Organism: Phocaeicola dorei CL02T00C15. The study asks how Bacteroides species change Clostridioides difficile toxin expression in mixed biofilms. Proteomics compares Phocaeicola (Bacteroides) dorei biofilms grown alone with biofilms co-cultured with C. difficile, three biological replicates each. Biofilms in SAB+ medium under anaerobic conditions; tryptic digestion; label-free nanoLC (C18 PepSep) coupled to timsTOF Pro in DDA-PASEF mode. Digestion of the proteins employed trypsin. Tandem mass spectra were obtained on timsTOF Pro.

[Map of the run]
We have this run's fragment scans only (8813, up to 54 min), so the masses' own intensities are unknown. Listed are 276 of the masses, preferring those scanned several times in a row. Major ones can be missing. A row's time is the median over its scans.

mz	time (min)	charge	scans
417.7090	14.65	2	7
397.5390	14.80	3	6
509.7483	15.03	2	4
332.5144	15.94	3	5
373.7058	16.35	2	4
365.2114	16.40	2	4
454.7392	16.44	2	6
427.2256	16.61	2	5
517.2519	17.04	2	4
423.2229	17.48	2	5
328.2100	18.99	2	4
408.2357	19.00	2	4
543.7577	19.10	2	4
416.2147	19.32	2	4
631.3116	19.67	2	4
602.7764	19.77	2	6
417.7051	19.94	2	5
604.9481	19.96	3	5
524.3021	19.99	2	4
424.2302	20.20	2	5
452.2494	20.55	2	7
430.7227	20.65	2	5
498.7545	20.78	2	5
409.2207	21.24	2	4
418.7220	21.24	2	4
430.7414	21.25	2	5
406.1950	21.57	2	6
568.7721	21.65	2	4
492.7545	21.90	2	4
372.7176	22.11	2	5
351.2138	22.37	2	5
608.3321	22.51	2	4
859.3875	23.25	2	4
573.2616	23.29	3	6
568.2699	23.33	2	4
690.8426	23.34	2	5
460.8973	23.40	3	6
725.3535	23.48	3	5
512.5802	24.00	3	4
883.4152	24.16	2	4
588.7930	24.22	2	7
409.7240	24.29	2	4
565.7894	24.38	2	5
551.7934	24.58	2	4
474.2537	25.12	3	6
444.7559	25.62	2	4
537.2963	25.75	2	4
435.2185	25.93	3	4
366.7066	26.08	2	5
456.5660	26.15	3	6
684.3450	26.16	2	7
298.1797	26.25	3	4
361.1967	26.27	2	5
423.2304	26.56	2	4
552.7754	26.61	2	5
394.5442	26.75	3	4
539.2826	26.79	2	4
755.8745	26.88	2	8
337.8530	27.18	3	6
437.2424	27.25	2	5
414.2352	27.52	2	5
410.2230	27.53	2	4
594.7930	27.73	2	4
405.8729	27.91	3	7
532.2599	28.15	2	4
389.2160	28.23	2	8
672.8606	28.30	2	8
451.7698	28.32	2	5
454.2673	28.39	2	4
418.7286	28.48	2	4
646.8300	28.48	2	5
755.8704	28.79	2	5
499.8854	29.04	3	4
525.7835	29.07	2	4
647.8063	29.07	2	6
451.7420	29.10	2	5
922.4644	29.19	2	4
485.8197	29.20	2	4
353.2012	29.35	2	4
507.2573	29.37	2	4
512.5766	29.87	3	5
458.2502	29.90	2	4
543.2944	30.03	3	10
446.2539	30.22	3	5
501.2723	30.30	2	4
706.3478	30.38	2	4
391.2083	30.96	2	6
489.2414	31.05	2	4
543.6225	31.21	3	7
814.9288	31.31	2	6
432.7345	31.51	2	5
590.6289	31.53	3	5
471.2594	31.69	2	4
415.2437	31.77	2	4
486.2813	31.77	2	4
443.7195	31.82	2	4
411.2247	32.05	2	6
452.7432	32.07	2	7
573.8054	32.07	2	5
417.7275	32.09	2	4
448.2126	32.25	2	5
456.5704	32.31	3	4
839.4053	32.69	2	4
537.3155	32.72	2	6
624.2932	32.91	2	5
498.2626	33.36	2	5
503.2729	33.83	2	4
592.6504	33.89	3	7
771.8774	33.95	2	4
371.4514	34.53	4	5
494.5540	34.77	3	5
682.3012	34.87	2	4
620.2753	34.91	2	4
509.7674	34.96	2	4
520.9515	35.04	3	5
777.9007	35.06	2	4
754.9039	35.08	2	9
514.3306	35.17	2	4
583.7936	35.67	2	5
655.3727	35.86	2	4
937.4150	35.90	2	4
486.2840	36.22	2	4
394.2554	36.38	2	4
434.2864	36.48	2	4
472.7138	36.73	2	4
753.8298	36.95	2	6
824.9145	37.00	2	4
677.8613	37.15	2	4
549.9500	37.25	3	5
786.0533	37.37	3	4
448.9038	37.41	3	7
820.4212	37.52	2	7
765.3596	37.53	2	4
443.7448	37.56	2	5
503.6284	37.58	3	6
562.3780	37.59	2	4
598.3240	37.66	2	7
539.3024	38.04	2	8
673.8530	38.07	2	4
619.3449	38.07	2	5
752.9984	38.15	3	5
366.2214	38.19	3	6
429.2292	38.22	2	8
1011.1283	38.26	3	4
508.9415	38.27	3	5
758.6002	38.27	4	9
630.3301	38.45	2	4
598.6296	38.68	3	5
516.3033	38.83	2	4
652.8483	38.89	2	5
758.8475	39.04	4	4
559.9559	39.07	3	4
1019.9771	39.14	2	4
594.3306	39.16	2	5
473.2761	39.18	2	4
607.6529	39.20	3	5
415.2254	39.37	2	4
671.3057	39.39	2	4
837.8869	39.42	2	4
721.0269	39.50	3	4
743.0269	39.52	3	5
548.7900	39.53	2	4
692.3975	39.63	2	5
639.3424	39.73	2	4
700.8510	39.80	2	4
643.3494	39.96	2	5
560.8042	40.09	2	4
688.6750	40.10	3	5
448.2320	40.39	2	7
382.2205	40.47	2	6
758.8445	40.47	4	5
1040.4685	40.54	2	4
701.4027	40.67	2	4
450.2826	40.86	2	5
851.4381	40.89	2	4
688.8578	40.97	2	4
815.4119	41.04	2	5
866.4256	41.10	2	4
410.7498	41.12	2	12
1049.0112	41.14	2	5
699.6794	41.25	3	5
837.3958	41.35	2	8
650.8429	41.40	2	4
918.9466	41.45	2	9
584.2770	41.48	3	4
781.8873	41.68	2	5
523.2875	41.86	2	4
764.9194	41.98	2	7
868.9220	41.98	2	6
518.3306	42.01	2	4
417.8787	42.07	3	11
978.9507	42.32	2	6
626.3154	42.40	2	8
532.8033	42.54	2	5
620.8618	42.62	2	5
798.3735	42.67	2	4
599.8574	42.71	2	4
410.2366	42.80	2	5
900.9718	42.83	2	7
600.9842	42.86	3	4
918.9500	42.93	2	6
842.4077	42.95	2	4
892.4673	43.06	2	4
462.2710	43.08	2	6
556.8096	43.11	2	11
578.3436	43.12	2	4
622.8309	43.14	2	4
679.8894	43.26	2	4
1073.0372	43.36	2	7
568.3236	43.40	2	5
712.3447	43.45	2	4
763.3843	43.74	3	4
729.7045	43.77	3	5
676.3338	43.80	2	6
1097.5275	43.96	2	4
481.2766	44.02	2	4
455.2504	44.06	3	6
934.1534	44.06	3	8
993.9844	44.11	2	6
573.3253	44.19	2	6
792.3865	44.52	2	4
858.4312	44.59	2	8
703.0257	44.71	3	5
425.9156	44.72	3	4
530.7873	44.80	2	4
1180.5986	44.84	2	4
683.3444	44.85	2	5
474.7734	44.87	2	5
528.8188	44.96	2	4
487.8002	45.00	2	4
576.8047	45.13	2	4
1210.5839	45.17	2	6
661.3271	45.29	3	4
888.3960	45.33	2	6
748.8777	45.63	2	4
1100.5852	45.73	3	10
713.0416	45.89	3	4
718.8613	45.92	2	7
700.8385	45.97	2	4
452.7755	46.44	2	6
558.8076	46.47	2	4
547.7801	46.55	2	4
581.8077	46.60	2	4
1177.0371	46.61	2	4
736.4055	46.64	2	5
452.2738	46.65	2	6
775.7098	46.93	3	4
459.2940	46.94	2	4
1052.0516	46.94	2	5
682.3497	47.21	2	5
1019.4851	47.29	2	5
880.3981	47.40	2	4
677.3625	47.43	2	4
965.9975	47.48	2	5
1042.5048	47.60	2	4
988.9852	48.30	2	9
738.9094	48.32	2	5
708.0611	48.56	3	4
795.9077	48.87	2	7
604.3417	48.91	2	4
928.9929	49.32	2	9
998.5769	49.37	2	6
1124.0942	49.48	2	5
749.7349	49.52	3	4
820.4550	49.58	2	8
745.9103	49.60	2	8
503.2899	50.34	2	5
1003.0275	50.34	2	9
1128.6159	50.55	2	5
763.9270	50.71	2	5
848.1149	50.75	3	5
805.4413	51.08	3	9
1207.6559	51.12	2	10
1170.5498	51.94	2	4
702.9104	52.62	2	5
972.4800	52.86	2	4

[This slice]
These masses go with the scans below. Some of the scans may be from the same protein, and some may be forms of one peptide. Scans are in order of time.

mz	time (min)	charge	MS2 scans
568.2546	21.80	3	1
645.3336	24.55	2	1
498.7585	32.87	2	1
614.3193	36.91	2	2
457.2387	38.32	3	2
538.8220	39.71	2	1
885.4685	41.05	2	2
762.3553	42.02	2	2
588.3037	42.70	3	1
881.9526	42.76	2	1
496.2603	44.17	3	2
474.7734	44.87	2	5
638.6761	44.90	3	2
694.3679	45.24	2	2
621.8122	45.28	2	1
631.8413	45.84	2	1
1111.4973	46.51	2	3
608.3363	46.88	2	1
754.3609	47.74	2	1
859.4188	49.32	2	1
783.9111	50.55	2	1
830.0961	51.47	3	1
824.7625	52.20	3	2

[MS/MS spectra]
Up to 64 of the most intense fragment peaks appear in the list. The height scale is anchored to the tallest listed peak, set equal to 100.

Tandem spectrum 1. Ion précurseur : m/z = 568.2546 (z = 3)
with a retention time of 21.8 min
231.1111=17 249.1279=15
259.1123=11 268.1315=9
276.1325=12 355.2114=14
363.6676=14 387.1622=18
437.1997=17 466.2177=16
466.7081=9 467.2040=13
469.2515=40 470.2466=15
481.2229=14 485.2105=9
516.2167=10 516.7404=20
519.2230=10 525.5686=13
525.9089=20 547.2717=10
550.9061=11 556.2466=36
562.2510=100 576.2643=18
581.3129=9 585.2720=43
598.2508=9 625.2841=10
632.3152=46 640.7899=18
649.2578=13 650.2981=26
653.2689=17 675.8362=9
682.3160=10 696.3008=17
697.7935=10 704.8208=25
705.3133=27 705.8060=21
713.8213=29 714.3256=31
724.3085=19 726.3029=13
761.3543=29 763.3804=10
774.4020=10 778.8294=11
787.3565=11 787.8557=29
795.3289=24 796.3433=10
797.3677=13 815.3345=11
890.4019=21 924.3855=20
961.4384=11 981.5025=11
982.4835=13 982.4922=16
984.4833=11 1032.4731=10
ID: EFQEHAAEEYNHAK
Reliability: near certain
Next best: -
Protein: Ferritin (KSU80_15680, A0AB35CD09)
Labelled peaks: 562.2510: p-18(3+); 632.3152: y5; 585.2720: y10(2+); 469.2515: y4; 714.3256: y12(2+) M+1; 713.8213: y12(2+); 761.3543: y6; 705.3133: y12-17(2+); 704.8208: y12-18(2+); 890.4019: y7; 924.3855: b8-18; 516.7404: y9(2+); 724.3085: b6-18; 640.7899: y11-18(2+); 387.1622: b3-18; 576.2643: y10-18(2+); 653.2689: b5-18; 355.2114: y3; 481.2229: y8(2+); 276.1325: internal FQ; 961.4384: y8; 778.8294: b13(2+); 787.3565: y13(2+); 1032.4731: y9

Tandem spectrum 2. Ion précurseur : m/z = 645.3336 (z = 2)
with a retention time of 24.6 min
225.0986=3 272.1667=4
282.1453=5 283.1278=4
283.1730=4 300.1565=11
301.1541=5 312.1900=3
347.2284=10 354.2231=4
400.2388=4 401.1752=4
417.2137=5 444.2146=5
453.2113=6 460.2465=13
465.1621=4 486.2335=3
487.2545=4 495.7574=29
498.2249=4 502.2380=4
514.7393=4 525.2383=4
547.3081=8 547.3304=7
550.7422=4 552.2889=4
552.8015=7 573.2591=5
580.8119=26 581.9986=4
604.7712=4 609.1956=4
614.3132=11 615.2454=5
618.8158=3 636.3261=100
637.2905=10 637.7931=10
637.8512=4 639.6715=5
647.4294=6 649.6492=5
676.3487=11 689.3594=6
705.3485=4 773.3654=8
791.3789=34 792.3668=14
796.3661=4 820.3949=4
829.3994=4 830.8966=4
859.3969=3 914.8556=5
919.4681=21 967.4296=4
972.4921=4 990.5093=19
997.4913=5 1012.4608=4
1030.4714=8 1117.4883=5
ID: EGLAKDEAESLK
Reliability: near certain
Next best: -
Protein: Large ribosomal subunit protein bL12 (rplL, A0A076IUH2)
Labelled peaks: 636.3261: p-18(2+); 791.3789: y7; 495.7574: y9(2+); 580.8119: y11(2+); 919.4681: y8; 990.5093: y9; 676.3487: y6; 614.3132: b6; 300.1565: b3; 347.2284: y3; 547.3081: y5; 773.3654: y7-18; 1030.4714: b10; 282.1453: b3-18; 1012.4608: b10-18; 972.4921: y9-18

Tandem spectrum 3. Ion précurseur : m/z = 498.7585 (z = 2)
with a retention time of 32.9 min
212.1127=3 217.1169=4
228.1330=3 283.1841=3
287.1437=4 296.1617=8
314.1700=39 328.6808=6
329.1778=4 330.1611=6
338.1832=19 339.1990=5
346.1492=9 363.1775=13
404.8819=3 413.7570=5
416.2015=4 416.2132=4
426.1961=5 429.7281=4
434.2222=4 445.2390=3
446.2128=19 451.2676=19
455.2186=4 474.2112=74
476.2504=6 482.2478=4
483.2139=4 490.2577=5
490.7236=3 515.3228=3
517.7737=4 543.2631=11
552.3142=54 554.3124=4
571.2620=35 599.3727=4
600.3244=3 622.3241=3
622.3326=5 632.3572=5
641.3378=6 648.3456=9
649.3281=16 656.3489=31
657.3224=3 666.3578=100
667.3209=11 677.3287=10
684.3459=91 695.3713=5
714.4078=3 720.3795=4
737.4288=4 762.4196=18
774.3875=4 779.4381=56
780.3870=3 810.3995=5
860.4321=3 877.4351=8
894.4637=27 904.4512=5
ID: DTLQSIYR selected as M+1
Reliability: very likely
Next best: -
Protein: Glycosyltransferase 2-like domain-containing protein (CE91St7_38130, A0AA37KI06)
Labelled peaks: 666.3578: y5; 779.4381: y6; 451.2676: y3; 338.1832: y2; 762.4196: y6-17; 649.3281: y5-17; 648.3456: y5-18

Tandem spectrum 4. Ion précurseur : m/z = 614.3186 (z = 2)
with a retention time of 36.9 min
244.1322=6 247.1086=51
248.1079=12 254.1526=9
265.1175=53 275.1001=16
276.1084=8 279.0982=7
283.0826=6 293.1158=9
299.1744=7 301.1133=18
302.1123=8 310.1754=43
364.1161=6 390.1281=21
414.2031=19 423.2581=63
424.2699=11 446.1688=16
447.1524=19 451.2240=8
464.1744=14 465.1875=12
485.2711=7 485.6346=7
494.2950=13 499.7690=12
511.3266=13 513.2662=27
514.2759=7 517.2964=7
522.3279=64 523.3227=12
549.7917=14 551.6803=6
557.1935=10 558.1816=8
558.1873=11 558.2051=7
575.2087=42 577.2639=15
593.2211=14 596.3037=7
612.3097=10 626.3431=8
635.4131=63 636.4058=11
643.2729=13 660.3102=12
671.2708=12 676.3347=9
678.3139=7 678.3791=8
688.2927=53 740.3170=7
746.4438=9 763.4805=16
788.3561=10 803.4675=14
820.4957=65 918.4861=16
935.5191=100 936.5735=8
ID: EYDGQIVIYK
Reliability: near certain
Next best: -
Protein: Thioredoxin (trxA, A0A5M5ZW57)
Labelled peaks: 935.5191: y8; 820.4957: y7; 522.3279: y4; 423.2581: y3; 635.4131: y5; 265.1175: a2; 688.2927: b6-18; 310.1754: y2; 575.2087: b5-18; 390.1281: b3-18; 447.1524: b4-18; 301.1133: internal DGQ; 763.4805: y6; 275.1001: b2-18; 918.4861: y8-17; 464.1744: internal YDGQ; 549.7917: y9(2+); 593.2211: b5; 803.4675: y7-17; 788.3561: b7-17; 746.4438: y6-17; 293.1158: b2; 279.0982: internal YD

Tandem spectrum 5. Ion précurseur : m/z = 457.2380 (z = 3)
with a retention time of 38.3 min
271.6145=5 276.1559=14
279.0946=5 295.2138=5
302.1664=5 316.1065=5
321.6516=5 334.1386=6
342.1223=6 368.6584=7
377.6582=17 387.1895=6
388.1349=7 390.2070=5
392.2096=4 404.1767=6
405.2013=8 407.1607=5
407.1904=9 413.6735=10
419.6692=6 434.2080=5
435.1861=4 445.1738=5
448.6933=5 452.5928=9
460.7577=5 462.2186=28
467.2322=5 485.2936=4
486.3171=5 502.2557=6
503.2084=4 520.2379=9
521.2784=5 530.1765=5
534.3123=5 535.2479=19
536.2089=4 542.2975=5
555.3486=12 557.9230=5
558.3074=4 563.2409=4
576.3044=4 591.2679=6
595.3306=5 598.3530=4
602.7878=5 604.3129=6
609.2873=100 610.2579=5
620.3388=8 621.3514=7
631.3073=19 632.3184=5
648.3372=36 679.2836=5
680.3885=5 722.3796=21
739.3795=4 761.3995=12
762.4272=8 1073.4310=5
ID: KDYQLLFGEEK
Reliability: near certain
Next best: -
Protein: Bifunctional metallophosphatase/5'-nucleotidase (QNN11_10980, A0AA95HYB3)
Labelled peaks: 609.2873: y5; 648.3372: b5; 462.2186: y4; 722.3796: y6; 535.2479: b4; 631.3073: b5-17; 276.1559: y2; 407.1904: b3; 520.2379: internal DYQL; 620.3388: a5; 405.2013: y3; 334.1386: internal FGE; 387.1895: y3-18; 591.2679: y5-18

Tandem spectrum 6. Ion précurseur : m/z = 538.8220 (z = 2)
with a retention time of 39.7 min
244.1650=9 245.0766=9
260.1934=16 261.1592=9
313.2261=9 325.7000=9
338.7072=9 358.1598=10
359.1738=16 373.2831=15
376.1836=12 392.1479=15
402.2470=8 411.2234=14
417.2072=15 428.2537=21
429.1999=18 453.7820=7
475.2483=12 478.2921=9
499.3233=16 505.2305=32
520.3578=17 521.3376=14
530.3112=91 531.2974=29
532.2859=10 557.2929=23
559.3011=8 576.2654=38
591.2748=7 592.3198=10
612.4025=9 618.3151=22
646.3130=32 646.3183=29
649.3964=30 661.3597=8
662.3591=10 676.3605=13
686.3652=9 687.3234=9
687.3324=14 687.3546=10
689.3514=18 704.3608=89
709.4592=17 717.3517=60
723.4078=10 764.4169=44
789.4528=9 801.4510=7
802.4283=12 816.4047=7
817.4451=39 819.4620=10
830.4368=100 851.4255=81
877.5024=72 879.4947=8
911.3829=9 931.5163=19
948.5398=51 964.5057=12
ID: KAIDEFLLK
Reliability: near certain
Next best: -
Protein: Thioredoxin (trxA, A0A5M5ZW57)
Labelled peaks: 530.3112: p-17(2+); 704.3608: b6; 877.5024: y7; 948.5398: y8; 764.4169: y6; 817.4451: b7; 505.2305: internal IDEF; 649.3964: y5; 557.2929: b5; 428.2537: b4; 931.5163: y8-17; 429.1999: internal AIDE; 520.3578: y4; 260.1934: y2; 392.1479: internal DEF; 373.2831: y3; 411.2234: b4-17; 687.3324: b6-17; 358.1598: internal IDE; 789.4528: a7; 261.1592: internal FL; 245.0766: internal DE; 313.2261: b3

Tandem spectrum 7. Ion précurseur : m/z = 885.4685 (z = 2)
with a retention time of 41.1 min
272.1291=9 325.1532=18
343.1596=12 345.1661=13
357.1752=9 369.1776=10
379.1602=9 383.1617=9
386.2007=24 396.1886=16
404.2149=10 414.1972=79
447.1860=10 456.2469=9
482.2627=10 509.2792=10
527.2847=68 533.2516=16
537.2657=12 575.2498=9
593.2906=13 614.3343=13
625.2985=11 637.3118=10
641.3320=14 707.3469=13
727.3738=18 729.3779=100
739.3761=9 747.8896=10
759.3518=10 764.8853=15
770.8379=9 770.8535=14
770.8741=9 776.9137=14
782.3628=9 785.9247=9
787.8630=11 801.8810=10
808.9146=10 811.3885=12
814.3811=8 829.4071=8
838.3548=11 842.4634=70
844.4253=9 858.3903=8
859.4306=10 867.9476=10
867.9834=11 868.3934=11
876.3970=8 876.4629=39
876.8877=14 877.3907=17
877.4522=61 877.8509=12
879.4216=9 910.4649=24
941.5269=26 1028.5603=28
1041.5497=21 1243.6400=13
ID: EAAAAINTSVLPVEAEGK
Reliability: near certain
Next best: -
Protein: SusD/RagB family nutrient-binding outer membrane lipoprotein (CE91St7_06680, A0A076IXJ2)
Labelled peaks: 729.3779: y7; 414.1972: b5; 842.4634: y8; 527.2847: b6; 876.4629: p-18(2+); 1028.5603: y10; 941.5269: y9; 910.4649: b10-18; 386.2007: y4-18; 1041.5497: b11; 325.1532: b4-18; 396.1886: b5-18; 533.2516: y5; 641.3320: b7; 776.9137: y16-17(2+); 1243.6400: y12; 343.1596: b4; 811.3885: b9-18; 509.2792: b6-18; 404.2149: y4; 272.1291: b3; 829.4071: b9

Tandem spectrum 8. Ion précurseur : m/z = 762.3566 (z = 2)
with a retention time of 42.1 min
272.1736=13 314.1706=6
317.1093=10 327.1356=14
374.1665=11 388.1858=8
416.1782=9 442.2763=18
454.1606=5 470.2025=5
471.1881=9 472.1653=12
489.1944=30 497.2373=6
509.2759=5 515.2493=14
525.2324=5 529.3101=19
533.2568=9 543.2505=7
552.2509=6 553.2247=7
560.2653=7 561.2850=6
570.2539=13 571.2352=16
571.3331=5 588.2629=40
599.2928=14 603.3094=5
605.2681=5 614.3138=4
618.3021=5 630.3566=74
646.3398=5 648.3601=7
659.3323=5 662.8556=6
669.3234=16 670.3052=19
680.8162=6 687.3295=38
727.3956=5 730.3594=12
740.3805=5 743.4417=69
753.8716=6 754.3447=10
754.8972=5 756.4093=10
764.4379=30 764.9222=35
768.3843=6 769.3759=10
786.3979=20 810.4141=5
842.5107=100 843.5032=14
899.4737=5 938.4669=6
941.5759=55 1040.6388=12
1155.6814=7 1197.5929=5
ID: YYLM(ox)QYIEQEK
Reliability: very likely
Next best: -
Protein: Bifunctional metallophosphatase/5'-nucleotidase (QNN11_10980, A0AA95HYB3)
Labelled peaks: 515.2493: y4-18; 599.2928: y9(2+); 327.1356: b2; 730.3594: p-64(2+); 533.2568: y4; 680.8162: y10(2+); 646.3398: y5; 1197.5929: y9

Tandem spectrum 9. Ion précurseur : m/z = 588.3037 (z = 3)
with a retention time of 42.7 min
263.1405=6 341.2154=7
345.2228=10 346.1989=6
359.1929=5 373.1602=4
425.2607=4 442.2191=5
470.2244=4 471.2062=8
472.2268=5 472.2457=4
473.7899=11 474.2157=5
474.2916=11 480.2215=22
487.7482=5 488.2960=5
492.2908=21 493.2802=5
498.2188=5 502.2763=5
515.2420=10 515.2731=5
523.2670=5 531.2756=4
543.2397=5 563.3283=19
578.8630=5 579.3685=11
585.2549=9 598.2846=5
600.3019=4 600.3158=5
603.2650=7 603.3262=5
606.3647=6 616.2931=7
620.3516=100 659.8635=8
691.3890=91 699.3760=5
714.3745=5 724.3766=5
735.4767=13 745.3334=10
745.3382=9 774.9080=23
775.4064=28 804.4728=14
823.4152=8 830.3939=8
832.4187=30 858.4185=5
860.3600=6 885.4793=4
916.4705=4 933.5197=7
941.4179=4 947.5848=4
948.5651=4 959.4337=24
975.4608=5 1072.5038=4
ID: VDTEKEQELAGAFGIR
Reliability: near certain
Next best: -
Protein: Thioredoxin (trxA, A0A5M5ZW57)
Labelled peaks: 620.3516: y6; 691.3890: y7; 832.4187: y15(2+); 775.4064: y14(2+) M+1; 959.4337: b8; 774.9080: y14(2+); 480.2215: b8(2+); 492.2908: y4; 563.3283: y5; 804.4728: y8; 345.2228: y3; 830.3939: b7; 659.8635: y12(2+); 823.4152: y15-18(2+); 471.2062: b8-18(2+); 933.5197: y9; 346.1989: y7(2+); 724.3766: y13(2+); 603.3262: y6-17; 359.1929: internal TEK; 1072.5038: b9; 916.4705: y9-17; 941.4179: b8-18

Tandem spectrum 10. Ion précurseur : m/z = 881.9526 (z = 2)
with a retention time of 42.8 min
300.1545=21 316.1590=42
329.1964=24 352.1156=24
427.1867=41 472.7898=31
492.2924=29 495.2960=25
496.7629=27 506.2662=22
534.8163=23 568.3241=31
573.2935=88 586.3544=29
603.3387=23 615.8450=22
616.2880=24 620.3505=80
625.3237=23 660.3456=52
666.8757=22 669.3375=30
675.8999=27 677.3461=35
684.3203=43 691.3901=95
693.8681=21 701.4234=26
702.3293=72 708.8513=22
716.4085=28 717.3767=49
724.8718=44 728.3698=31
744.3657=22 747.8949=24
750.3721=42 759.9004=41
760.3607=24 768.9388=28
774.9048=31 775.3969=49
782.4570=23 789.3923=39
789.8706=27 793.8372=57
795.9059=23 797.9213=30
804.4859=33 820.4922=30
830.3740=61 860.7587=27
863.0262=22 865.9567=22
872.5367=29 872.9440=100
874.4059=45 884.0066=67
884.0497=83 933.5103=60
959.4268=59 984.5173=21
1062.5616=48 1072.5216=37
Same neutral mass as scan 9, at another charge and at about the same time. Shared peaks include scan 9's b8, b9, y4, y6, y7, y8, y9 and y14(2+).
ID: VDTEKEQELAGAFGIR
Reliability: near certain
Next best: -
Protein: Thioredoxin (trxA, A0A5M5ZW57)
Labelled peaks: 872.9440: p-18(2+); 691.3901: y7; 573.2935: b5; 620.3505: y6; 702.3293: b6; 830.3740: b7; 933.5103: y9; 959.4268: b8; 684.3203: b6-18; 427.1867: b4-18; 1072.5216: b9; 804.4859: y8; 774.9048: y14(2+); 492.2924: y4

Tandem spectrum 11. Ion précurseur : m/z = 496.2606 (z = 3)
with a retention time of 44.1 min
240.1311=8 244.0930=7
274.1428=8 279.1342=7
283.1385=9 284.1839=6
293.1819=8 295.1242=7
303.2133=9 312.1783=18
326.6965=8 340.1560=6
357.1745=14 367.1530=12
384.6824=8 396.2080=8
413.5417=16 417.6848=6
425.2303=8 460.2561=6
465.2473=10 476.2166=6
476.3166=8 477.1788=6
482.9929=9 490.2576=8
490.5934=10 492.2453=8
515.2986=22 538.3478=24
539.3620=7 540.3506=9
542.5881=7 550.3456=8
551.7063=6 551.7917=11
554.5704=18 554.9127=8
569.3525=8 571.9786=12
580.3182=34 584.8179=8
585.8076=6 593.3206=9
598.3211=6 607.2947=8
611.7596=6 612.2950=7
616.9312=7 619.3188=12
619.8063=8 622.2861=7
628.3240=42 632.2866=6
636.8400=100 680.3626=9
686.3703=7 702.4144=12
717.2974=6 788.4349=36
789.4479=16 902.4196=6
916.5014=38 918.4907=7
ID: DVNELQSYLIHR
Reliability: near certain
Next best: -
Protein: beta-N-acetylhexosaminidase (FSA04_06635, A0A5C6L8R9)
Labelled peaks: 636.8400: y10(2+); 628.3240: y10-17(2+); 916.5014: y7; 788.4349: y6; 538.3478: y4; 515.2986: y8(2+); 312.1783: y2; 357.1745: internal NEL; 490.5934: p-18(3+) M+1; 490.2576: p-18(3+); 492.2453: internal LQSY; 686.3703: y11(2+)

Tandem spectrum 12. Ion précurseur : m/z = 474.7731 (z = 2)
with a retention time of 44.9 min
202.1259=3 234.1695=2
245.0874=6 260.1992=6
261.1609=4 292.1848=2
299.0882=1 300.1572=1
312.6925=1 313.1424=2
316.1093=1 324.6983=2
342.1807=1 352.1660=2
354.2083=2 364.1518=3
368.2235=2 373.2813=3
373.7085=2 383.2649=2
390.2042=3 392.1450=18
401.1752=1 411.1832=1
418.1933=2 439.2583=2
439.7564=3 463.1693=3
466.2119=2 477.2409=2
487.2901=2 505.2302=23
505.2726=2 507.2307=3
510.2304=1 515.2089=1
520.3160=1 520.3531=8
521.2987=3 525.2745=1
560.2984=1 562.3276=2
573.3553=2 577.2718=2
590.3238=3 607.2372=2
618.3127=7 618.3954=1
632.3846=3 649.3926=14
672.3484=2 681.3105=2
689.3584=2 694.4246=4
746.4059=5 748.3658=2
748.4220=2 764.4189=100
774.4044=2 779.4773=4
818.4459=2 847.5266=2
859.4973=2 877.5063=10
Relative to scan 6, this peptide measures about 128.10 Da lighter. The peaks in common include scan 6's y2, y3, y4, y5, y6 and y7. Shifted by that mass: scan 6's b4 to 300.1572 (b3 here), b7 to 689.3584 (b6 here).
ID: AIDEFLLK
Reliability: near certain
Next best: -
Protein: Thioredoxin (trxA, A0A5M5ZW57)
Labelled peaks: 764.4189: y6; 505.2302: internal IDEF; 392.1450: internal DEF; 649.3926: y5; 877.5063: y7; 520.3531: y4; 260.1992: y2; 746.4059: y6-18; 261.1609: internal FL; 373.2813: y3; 390.2042: internal EFL; 373.7085: y6-18(2+); 859.4973: y7-18; 439.2583: y7(2+); 689.3584: b6; 411.1832: b4-18; 300.1572: b3

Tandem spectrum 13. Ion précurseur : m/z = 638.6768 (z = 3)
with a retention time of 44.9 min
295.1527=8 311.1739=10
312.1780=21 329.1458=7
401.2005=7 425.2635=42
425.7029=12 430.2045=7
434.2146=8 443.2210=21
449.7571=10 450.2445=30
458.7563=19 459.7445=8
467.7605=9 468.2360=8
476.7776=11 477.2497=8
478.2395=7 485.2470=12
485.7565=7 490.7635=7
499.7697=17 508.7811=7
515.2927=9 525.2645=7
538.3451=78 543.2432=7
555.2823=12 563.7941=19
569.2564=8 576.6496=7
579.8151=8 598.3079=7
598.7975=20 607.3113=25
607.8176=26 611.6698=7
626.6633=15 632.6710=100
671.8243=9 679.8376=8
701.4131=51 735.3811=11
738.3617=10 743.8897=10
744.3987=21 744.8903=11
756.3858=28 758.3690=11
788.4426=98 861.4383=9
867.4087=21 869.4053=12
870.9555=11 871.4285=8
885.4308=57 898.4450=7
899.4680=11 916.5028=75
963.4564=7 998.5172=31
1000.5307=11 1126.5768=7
Against scan 11, the neutral mass is about 427.25 Da heavier. Shared peaks include scan 11's y2, y4, y6, y7 and y8(2+).
ID: EGLKDVNELQSYLIHR
Reliability: near certain
Next best: -
Protein: beta-N-acetylhexosaminidase (FSA04_06635, A0A5C6L8R9)
Labelled peaks: 632.6710: p-18(3+); 788.4426: y6; 538.3451: y4; 916.5028: y7; 885.4308: b8; 701.4131: y5; 425.2635: y3; 998.5172: b9; 450.2445: y7-17(2+); 756.3858: b7; 607.8176: b11(2+) M+1; 607.3113: b11(2+); 867.4087: b8-18; 312.1780: y2; 443.2210: b8(2+); 598.7975: b11-17(2+); 563.7941: b10(2+); 458.7563: y7(2+); 499.7697: b9(2+); 555.2823: b10-17(2+); 735.3811: y12-17(2+); 899.4680: y7-17; 743.8897: y12(2+); 449.7571: y7-18(2+); 861.4383: b15-18(2+); 515.2927: y8(2+); 295.1527: y2-17; 579.8151: y9(2+); 434.2146: b8-18(2+); 679.8376: b12-18(2+); 598.3079: b11-18(2+); 329.1458: internal DVN; 490.7635: b9-18(2+); 525.2645: b5-18; 1126.5768: b10

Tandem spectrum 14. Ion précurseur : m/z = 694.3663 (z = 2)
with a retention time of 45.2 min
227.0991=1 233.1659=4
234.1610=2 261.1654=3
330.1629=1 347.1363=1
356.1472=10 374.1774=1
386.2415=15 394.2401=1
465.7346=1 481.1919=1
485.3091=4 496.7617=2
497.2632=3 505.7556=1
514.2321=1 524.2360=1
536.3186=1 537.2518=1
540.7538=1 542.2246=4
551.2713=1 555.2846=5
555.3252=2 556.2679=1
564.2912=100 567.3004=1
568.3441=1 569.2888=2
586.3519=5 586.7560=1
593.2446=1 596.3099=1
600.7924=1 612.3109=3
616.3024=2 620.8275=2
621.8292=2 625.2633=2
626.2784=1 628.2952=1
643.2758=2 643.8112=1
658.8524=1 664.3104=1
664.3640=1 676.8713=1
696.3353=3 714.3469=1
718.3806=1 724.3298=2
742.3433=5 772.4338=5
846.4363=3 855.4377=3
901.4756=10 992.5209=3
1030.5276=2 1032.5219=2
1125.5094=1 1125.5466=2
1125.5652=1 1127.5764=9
ID: FIPEEWTVPAAK
Reliability: near certain
Next best: -
Protein: Bifunctional metallophosphatase/5'-nucleotidase (QNN11_10980, A0AA95HYB3)
Labelled peaks: 564.2912: y10(2+); 386.2415: y4; 901.4756: y8; 356.1472: internal PEE; 1127.5764: y10; 742.3433: internal PEEWTV; 586.3519: y6; 772.4338: y7; 555.2846: y10-18(2+); 485.3091: y5; 542.2246: internal PEEW; 233.1659: a2; 612.3109: y11-17(2+); 616.3024: b5; 643.2758: internal PEEWT; 1030.5276: y9; 620.8275: y11(2+); 568.3441: y6-18

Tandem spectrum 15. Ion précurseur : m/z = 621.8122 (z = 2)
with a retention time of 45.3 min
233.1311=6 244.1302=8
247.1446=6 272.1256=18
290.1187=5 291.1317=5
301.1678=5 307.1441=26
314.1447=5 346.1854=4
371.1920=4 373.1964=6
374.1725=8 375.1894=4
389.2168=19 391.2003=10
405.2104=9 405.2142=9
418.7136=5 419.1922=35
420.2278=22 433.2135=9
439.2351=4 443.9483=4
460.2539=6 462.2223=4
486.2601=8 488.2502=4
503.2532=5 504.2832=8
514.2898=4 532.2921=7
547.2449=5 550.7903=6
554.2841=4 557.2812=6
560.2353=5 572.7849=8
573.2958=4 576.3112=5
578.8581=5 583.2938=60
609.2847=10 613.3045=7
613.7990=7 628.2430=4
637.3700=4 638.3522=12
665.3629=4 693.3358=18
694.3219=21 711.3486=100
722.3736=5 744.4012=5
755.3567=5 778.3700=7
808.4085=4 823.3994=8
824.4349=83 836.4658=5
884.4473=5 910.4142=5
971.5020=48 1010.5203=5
ID: DYQLLFGEEK selected as M+1
Reliability: toss-up
Next best: -
Protein: Bifunctional metallophosphatase/5'-nucleotidase (QNN11_10980, A0AA95HYB3), if the peptide is right
Labelled peaks: 609.2847: y5; 722.3736: y6; 462.2223: y4

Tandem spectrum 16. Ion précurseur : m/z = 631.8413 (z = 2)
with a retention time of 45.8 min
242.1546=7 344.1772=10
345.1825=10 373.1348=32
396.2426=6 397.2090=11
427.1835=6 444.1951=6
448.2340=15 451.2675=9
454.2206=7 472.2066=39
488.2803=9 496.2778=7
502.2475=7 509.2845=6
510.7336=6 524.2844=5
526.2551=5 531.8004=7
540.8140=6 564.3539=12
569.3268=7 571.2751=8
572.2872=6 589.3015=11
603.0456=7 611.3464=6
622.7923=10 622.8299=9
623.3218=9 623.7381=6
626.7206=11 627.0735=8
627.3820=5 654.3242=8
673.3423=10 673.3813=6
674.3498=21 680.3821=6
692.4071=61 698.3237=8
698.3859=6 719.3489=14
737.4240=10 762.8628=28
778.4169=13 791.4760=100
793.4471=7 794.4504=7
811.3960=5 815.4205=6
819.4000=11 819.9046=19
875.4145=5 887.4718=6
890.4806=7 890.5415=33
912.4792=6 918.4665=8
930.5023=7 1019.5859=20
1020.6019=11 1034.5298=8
ID: DGAEVVQLYIR
Reliability: near certain
Next best: -
Protein: Periplasmic beta-glucosidase (bglX, A0AB35C751)
Labelled peaks: 791.4760: y6; 692.4071: y5; 472.2066: b5; 890.5415: y7; 373.1348: b4; 1019.5859: y8; 564.3539: y4; 623.3218: p-17(2+); 622.8299: p-18(2+); 451.2675: y3; 571.2751: b6; 396.2426: y6(2+)

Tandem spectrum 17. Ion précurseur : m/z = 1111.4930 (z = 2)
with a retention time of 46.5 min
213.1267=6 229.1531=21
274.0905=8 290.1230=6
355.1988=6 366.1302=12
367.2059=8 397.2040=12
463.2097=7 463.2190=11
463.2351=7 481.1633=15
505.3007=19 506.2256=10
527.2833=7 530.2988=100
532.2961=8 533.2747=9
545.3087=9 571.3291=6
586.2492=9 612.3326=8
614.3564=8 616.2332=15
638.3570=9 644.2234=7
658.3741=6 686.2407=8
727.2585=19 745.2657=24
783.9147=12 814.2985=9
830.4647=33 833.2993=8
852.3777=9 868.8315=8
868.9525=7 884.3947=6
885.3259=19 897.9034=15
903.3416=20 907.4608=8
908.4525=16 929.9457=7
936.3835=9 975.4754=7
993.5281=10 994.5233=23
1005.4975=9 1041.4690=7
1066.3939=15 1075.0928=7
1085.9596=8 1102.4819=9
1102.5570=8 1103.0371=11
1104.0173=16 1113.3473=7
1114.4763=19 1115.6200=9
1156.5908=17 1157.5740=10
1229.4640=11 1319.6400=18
ID: YSDDYTSAYYYPDLSASIK
Reliability: near certain
Next best: -
Protein: SusD/RagB family nutrient-binding outer membrane lipoprotein (CE91St7_06680, A0A076IXJ2)
Labelled peaks: 830.4647: y8; 745.2657: b6; 903.3416: b8; 505.3007: y5; 727.2585: b6-18; 885.3259: b8-18; 1319.6400: y11; 1156.5908: y10; 481.1633: b4; 1066.3939: b9; 366.1302: b3; 1229.4640: b10; 993.5281: y9; 814.2985: b7-18; 1102.4819: p-18(2+); 644.2234: b5

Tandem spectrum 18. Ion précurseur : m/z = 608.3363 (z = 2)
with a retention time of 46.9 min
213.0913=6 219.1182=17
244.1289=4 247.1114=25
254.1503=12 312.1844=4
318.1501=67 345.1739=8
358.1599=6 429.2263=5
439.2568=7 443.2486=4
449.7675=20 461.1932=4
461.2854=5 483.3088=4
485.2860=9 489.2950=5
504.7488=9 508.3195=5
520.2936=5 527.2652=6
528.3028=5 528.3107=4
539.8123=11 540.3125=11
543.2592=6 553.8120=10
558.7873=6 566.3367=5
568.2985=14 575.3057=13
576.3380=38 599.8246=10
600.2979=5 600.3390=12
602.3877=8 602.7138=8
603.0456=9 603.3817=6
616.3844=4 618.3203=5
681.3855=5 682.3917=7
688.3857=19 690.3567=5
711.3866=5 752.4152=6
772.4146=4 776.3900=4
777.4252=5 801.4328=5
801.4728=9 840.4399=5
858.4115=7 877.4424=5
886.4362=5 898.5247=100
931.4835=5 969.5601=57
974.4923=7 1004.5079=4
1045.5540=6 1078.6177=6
ID: M(ox)VAPILDELAK
Reliability: near certain
Next best: -
Protein: Thioredoxin (trxA, A0A5M5ZW57)
Labelled peaks: 898.5247: y8; 318.1501: b3; 969.5601: y9; 576.3380: p-64(2+); 247.1114: b2; 449.7675: y8(2+); 688.3857: y6; 219.1182: a2; 568.2985: internal PILDE; 575.3057: y5; 254.1503: b3-64; 599.8246: p-17(2+); 485.2860: y9(2+); 801.4728: y7; 439.2568: internal PILD; 358.1599: internal LDE; 681.3855: internal PILDEL; 443.2486: y4-17

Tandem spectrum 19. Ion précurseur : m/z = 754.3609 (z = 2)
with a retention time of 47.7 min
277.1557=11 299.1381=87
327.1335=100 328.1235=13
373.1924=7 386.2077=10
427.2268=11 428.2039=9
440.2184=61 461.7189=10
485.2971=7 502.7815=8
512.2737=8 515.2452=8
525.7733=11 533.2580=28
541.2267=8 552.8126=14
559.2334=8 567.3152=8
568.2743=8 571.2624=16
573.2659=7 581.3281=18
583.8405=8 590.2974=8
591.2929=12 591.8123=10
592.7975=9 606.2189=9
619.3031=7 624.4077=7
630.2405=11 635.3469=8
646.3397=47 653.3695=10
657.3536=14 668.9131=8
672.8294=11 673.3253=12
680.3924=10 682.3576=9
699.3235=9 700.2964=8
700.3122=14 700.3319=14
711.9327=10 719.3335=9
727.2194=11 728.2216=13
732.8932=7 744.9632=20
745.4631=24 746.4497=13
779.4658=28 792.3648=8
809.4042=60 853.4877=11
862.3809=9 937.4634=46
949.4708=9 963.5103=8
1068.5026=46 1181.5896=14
Against scan 8, this peptide measures about 15.99 Da lighter. Recurring here: that scan's b2, y4 and y5. Moved by the same mass, divided by the ion's charge: that scan's y9 to 1181.5896, y9(2+) to 591.2929, y10(2+) to 672.8294.
ID: YYLMQYIEQEK
Reliability: near certain
Next best: -
Protein: Bifunctional metallophosphatase/5'-nucleotidase (QNN11_10980, A0AA95HYB3)
Labelled peaks: 327.1335: b2; 299.1381: a2; 440.2184: b3; 809.4042: y6; 646.3397: y5; 937.4634: y7; 1068.5026: y8; 533.2580: y4; 571.2624: b4; 1181.5896: y9; 591.2929: y9(2+); 673.3253: y10(2+) M+1; 672.8294: y10(2+); 277.1557: internal YL; 386.2077: y3-18; 699.3235: b5; 862.3809: b6; 515.2452: y4-18; 373.1924: internal LMQ

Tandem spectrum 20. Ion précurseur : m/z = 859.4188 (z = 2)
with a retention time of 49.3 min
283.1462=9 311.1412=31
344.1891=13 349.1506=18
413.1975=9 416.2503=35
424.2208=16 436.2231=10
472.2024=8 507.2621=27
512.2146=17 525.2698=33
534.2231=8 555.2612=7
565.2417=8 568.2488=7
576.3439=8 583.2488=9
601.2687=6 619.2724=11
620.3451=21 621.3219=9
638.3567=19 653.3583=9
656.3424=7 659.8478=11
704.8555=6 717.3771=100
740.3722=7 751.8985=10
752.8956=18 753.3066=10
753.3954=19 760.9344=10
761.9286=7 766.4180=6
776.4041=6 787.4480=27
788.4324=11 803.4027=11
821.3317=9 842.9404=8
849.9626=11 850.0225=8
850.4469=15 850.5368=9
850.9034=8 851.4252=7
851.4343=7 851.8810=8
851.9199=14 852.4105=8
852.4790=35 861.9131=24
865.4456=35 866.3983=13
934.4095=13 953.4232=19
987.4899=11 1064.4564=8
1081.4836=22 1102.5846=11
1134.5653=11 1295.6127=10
ID: SNFYAFDDIDLPATK selected as M+1
Reliability: likely
Next best: -
Protein: Hemin receptor (FSA04_13100, A0A5C6L243), if the peptide is right
Labelled peaks: 416.2503: y4; 349.1506: b3; 512.2146: b4; 1134.5653: y10; 987.4899: y9; 583.2488: b5; 565.2417: b5-18

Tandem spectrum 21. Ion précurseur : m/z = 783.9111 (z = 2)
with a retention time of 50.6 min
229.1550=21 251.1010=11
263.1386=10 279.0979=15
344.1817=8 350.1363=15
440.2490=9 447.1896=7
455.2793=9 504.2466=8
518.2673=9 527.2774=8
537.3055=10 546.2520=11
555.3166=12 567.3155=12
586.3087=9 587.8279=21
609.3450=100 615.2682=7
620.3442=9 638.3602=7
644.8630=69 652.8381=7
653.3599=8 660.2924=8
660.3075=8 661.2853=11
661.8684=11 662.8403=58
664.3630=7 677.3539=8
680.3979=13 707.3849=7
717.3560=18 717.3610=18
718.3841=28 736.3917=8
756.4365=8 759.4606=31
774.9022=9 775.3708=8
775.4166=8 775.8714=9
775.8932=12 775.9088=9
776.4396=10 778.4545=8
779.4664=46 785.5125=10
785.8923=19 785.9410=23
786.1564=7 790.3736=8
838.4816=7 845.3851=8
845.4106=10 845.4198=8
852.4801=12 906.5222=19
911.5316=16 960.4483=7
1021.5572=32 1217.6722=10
ID: YDAPVDFGSEILLK
Reliability: very likely
Next best: -
Protein: Ferritin (KSU80_15680, A0AB35CD09)
Labelled peaks: 609.3450: y11(2+); 644.8630: y12(2+); 1021.5572: y9; 759.4606: y7; 906.5222: y8; 350.1363: b3; 279.0979: b2; 661.2853: b6; 546.2520: b5; 251.1010: a2; 1217.6722: y11; 774.9022: p-18(2+); 447.1896: b4

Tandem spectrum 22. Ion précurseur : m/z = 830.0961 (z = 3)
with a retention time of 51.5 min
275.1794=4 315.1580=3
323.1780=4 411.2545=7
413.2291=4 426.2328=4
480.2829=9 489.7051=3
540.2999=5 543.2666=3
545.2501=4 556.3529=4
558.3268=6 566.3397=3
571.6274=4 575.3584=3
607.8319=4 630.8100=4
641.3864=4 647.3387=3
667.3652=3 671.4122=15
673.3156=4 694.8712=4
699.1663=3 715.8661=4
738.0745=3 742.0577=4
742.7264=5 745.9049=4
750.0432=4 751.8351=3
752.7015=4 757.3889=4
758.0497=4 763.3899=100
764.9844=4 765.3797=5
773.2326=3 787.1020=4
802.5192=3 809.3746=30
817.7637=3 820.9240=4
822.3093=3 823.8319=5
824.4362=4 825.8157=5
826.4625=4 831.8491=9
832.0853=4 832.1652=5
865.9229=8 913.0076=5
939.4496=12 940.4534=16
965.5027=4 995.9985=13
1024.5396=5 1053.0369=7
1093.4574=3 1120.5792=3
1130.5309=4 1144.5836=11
ID: SIPSILFIPMEGKPEM(ox)AQGAMPK
Reliability: toss-up
Next best: SIPSILFIPMEGKPEMAQGAM(ox)PK [long shot]
Same sequence; the site is what is uncertain.
Protein: Thioredoxin (trxA, A0A5M5ZW57)
Labelled peaks (top candidate): 763.3899: y21(3+); 809.3746: y15(2+); 671.4122: internal PSILFI; 995.9985: y18(2+); 939.4496: y17(2+); 1144.5836: y21(2+); 480.2829: b5-18; 865.9229: y16(2+); 558.3268: internal PSILF; 630.8100: y12(2+)

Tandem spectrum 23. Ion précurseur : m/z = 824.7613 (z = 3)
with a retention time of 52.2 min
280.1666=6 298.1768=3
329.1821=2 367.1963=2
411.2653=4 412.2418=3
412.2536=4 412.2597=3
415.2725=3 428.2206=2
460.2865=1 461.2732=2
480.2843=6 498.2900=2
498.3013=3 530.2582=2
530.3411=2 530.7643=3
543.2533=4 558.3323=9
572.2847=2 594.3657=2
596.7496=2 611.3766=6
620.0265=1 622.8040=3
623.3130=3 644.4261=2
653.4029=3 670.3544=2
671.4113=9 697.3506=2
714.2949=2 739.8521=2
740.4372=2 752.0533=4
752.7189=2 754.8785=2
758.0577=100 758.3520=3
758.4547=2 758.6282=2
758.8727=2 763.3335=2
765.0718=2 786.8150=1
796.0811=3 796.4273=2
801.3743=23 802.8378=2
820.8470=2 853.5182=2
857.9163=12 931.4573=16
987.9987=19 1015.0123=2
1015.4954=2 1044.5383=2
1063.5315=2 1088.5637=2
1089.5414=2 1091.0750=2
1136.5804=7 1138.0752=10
ID: SIPSILFIPMEGKPEMAQGAMPK
Reliability: very likely
Next best: -
Protein: Thioredoxin (trxA, A0A5M5ZW57)
Labelled peaks: 758.0577: y21(3+); 801.3743: y15(2+); 987.9987: y18(2+); 931.4573: y17(2+); 857.9163: y16(2+); 671.4113: internal PSILFI; 558.3323: internal PSILF; 1136.5804: y21(2+); 611.3766: b6; 480.2843: b5-18; 280.1666: b3-18; 298.1768: b3; 530.7643: y10(2+) M+1; 622.8040: y12(2+); 461.2732: internal SILF; 530.2582: y10(2+); 498.2900: b5; 1044.5383: y19(2+); 367.1963: b4-18; 758.4547: b7; 853.5182: b8-18; 740.4372: b7-18

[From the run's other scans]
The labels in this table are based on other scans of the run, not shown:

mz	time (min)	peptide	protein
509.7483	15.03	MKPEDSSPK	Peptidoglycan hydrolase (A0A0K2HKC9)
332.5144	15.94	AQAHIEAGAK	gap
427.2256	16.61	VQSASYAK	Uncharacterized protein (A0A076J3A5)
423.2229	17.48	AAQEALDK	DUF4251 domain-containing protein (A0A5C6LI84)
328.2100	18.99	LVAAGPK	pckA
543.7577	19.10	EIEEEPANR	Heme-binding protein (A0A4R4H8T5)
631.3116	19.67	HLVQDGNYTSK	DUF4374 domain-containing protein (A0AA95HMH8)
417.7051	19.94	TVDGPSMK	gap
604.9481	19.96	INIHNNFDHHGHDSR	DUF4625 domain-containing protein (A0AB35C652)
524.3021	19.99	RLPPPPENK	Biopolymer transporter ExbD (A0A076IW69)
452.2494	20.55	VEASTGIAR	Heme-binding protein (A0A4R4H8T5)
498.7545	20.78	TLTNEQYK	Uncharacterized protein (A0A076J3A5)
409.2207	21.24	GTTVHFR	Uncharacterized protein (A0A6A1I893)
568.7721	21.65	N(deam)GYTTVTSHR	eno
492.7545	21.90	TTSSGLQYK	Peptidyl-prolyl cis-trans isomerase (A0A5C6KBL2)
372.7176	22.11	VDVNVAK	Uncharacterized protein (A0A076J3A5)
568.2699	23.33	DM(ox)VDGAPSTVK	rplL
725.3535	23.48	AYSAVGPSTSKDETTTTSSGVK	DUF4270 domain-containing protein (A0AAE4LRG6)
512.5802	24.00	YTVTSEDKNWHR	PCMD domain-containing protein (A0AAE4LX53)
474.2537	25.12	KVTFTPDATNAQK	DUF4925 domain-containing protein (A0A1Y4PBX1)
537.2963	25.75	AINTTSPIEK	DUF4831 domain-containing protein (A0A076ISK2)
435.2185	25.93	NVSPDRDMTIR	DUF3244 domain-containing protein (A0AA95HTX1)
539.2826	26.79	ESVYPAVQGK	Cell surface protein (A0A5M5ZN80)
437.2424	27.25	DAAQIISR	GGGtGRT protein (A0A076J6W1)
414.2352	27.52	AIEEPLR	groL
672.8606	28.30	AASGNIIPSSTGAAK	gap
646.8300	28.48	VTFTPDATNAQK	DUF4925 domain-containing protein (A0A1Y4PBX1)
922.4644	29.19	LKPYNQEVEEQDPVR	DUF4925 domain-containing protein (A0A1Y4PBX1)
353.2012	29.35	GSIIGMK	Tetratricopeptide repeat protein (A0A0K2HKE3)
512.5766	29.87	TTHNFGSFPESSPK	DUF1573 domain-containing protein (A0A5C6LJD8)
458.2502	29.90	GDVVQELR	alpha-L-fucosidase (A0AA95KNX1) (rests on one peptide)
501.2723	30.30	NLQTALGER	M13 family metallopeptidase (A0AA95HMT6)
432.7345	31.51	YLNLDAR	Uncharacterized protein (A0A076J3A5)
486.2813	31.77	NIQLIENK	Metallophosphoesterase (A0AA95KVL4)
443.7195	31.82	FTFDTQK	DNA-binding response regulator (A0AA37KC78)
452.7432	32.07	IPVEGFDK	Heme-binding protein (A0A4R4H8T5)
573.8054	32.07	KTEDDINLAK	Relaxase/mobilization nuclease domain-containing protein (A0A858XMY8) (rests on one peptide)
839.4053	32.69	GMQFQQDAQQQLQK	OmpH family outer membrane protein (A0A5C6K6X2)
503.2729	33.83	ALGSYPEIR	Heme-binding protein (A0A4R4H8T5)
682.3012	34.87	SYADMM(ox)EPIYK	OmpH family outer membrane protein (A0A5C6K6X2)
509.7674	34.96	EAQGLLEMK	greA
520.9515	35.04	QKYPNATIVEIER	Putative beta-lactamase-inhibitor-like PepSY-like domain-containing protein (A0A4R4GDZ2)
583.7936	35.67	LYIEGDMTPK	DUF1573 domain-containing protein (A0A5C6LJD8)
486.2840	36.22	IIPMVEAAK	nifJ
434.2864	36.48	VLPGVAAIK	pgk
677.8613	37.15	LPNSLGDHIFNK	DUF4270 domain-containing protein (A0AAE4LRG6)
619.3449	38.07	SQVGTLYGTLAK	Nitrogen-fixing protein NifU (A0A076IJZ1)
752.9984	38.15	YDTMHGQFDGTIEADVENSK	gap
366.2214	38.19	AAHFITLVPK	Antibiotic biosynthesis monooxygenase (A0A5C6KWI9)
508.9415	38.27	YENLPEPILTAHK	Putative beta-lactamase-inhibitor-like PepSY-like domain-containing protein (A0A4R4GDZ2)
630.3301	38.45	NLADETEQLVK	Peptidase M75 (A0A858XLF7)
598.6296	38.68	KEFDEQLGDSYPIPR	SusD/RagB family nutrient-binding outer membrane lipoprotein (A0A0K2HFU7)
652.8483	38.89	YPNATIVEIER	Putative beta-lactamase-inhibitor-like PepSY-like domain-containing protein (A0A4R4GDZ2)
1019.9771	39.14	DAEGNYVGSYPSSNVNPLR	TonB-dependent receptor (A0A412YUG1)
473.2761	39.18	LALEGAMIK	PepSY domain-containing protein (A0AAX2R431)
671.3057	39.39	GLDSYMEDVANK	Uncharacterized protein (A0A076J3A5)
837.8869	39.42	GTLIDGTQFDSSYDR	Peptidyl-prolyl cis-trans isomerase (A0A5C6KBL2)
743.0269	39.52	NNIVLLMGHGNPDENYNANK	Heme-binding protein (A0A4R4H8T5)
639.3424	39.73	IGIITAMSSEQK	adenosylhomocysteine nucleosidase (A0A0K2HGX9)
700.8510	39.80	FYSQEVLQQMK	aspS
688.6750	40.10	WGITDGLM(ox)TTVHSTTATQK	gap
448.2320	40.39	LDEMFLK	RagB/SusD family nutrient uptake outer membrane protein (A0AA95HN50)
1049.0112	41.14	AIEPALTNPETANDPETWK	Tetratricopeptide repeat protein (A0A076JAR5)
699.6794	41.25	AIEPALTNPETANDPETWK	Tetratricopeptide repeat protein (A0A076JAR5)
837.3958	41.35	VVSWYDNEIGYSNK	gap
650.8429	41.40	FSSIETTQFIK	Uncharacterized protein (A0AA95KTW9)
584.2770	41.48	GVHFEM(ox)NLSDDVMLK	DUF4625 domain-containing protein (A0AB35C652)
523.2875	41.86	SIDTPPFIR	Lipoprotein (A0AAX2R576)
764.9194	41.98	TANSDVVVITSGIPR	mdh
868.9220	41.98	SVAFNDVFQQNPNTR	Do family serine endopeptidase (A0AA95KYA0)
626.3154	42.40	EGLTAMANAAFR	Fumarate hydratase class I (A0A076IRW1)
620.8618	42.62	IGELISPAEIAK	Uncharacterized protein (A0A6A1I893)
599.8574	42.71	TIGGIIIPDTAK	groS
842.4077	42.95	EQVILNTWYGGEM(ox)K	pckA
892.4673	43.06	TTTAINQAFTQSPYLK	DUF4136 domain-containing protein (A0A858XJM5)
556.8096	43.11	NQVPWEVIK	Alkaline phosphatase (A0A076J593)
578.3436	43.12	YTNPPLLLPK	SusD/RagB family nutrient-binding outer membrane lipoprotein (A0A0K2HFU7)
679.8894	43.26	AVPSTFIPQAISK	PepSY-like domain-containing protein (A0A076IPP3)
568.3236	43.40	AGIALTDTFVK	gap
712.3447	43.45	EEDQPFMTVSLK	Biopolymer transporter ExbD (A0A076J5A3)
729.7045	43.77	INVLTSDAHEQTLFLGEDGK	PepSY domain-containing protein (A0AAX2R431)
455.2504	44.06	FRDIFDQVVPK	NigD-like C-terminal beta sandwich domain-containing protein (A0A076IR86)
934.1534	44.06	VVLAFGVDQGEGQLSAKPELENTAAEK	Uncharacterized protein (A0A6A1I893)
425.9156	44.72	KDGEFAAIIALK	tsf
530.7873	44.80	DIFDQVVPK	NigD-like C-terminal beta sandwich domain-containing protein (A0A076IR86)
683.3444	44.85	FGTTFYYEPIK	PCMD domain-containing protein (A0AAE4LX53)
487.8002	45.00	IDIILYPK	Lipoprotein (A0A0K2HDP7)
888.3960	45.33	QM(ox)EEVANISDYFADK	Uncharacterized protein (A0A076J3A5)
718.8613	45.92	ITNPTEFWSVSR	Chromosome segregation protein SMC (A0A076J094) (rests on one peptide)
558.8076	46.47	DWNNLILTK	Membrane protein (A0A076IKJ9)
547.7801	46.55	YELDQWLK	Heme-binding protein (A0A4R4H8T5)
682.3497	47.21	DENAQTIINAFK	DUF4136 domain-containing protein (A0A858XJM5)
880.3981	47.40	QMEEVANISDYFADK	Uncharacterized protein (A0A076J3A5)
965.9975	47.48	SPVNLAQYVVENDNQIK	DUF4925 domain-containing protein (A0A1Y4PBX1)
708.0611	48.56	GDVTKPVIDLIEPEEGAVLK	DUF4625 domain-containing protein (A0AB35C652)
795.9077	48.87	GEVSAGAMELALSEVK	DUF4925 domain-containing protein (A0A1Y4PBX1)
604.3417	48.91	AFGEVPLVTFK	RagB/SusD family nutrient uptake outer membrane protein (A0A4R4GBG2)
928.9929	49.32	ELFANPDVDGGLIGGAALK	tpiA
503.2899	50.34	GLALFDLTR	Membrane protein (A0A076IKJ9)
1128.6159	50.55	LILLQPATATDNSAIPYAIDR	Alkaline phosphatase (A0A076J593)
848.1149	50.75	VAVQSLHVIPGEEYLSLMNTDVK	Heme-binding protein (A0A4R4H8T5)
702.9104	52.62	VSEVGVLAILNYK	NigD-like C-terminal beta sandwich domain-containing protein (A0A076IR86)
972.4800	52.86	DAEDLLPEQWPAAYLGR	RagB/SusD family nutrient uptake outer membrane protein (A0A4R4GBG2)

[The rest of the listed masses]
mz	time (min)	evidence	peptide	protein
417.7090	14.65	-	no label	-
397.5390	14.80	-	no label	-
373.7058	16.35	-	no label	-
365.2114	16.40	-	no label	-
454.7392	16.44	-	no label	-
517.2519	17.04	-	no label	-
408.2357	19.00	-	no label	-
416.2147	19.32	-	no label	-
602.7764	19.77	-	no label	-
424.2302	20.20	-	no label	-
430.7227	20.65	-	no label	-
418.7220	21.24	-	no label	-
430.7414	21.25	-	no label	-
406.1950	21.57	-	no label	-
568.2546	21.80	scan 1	EFQEHAAEEYNHAK	Ferritin (A0AB35CD09)
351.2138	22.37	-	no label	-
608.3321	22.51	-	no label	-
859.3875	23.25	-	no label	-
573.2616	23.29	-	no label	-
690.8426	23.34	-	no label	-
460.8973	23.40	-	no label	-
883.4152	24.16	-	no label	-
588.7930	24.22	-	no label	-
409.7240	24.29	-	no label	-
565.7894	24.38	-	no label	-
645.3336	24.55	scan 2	EGLAKDEAESLK	rplL
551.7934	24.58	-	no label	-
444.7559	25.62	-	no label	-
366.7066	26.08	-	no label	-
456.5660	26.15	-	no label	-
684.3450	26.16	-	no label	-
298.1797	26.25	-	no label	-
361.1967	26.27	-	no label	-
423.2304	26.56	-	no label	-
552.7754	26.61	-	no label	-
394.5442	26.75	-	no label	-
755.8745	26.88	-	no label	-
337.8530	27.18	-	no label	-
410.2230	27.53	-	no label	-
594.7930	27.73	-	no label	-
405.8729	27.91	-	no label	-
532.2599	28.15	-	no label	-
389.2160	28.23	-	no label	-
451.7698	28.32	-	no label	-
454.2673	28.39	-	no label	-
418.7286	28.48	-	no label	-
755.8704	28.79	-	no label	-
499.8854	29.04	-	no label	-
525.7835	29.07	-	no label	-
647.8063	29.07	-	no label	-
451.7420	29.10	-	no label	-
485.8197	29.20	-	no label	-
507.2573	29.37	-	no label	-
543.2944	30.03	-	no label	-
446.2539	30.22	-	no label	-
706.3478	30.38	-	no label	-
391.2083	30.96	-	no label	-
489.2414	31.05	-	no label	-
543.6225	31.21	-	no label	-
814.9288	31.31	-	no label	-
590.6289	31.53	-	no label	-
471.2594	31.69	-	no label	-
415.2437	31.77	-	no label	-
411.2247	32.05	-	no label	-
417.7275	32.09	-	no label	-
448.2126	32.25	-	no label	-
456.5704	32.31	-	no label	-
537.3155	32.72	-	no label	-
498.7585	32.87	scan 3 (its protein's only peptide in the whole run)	DTLQSIYR selected as M+1	Glycosyltransferase 2-like domain-containing protein (A0AA37KI06) (rests on one peptide)
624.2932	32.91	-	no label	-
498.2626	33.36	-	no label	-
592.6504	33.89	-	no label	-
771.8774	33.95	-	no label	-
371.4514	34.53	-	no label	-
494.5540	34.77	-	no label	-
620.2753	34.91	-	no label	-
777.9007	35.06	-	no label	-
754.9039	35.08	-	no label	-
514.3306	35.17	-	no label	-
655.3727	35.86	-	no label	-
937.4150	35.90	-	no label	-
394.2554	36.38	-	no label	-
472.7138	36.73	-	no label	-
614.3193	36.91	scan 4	EYDGQIVIYK	trxA
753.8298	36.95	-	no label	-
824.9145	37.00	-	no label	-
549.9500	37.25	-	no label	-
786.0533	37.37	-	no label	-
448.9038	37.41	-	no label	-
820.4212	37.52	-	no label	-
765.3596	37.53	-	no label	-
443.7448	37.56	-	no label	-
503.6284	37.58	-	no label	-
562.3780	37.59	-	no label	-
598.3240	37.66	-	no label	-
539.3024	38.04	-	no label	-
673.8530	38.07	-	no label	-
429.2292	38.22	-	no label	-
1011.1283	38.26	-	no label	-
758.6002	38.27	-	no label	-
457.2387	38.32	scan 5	KDYQLLFGEEK	Bifunctional metallophosphatase/5'-nucleotidase (A0AA95HYB3)
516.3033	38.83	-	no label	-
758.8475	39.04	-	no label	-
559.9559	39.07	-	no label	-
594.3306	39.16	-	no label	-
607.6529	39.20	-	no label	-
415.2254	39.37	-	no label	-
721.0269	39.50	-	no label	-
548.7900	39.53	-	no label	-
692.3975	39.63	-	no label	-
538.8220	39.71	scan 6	KAIDEFLLK	trxA
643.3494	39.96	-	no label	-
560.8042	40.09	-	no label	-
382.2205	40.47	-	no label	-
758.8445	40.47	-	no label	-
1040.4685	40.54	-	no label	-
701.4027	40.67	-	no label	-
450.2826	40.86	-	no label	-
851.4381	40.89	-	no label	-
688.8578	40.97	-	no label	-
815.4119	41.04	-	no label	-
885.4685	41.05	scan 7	EAAAAINTSVLPVEAEGK	SusD/RagB family nutrient-binding outer membrane lipoprotein (A0A076IXJ2)
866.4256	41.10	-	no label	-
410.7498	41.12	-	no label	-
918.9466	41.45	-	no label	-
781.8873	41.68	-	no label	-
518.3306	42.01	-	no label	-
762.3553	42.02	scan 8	YYLM(ox)QYIEQEK	Bifunctional metallophosphatase/5'-nucleotidase (A0AA95HYB3)
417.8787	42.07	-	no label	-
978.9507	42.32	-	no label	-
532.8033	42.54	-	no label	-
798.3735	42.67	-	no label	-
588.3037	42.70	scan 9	VDTEKEQELAGAFGIR	trxA
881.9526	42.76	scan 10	VDTEKEQELAGAFGIR	trxA
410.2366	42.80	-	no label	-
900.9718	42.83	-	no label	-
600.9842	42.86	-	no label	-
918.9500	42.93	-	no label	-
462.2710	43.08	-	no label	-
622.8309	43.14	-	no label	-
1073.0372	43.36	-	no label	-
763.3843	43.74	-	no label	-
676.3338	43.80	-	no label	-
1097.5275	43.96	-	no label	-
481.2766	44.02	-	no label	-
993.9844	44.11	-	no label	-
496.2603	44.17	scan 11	DVNELQSYLIHR	beta-N-acetylhexosaminidase (A0A5C6L8R9)
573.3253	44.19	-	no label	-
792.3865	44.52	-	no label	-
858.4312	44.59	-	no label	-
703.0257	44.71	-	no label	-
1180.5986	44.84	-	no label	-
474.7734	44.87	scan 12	AIDEFLLK	trxA
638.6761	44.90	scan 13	EGLKDVNELQSYLIHR	beta-N-acetylhexosaminidase (A0A5C6L8R9)
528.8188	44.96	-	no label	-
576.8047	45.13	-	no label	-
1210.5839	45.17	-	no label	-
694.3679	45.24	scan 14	FIPEEWTVPAAK	Bifunctional metallophosphatase/5'-nucleotidase (A0AA95HYB3)
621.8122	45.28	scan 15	DYQLLFGEEK selected as M+1 (uncertain)	Bifunctional metallophosphatase/5'-nucleotidase (A0AA95HYB3), if the peptide is right
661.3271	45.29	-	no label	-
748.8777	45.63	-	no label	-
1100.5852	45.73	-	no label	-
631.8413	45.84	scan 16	DGAEVVQLYIR	bglX
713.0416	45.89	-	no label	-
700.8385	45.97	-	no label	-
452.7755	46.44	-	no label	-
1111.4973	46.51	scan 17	YSDDYTSAYYYPDLSASIK	SusD/RagB family nutrient-binding outer membrane lipoprotein (A0A076IXJ2)
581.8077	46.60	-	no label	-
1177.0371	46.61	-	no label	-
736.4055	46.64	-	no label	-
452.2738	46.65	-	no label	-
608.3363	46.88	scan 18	M(ox)VAPILDELAK	trxA
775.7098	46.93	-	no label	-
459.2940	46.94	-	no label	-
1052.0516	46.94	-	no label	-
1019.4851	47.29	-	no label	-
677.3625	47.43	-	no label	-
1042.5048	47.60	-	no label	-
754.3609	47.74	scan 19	YYLMQYIEQEK	Bifunctional metallophosphatase/5'-nucleotidase (A0AA95HYB3)
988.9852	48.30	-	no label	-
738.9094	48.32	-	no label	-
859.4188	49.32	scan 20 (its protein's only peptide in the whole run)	SNFYAFDDIDLPATK selected as M+1 (uncertain)	Hemin receptor (A0A5C6L243), if the peptide is right (rests on one peptide)
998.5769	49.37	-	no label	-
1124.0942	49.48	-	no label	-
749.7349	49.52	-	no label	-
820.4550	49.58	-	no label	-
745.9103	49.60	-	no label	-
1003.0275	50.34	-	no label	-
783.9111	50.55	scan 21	YDAPVDFGSEILLK	Ferritin (A0AB35CD09)
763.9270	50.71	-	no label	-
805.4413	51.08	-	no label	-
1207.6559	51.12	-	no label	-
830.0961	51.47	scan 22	SIPSILFIPMEGKPEM(ox)AQGAMPK (site uncertain)	trxA
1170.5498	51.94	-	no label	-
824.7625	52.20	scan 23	SIPSILFIPMEGKPEMAQGAMPK	trxA

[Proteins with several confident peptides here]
- Scans 1 and 21: 2 peptides of Ferritin (KSU80_15680, A0AB35CD09). These scans cover residues 54-67 and 95-108 of its 170 residues.
- Scans 4, 6, 9, 10, 12, 18, 22 and 23: 6 peptides of Thioredoxin (trxA, A0A5M5ZW57). These scans cover residues 86-145 and 150-158 of its 159 residues.
- Scans 5, 8, 14 and 19: 3 peptides of Bifunctional metallophosphatase/5'-nucleotidase (QNN11_10980, A0AA95HYB3). These scans cover residues 535-545 and 557-579 of its 580 residues. Scan 15 may belong here too.
- Scans 7 and 17: 2 peptides of SusD/RagB family nutrient-binding outer membrane lipoprotein (CE91St7_06680, A0A076IXJ2). These scans cover residues 84-102 and 181-198 of its 656 residues.
- Scans 11 and 13: 2 peptides of beta-N-acetylhexosaminidase (FSA04_06635, A0A5C6L8R9). These scans cover residues 340-355 of its 684 residues.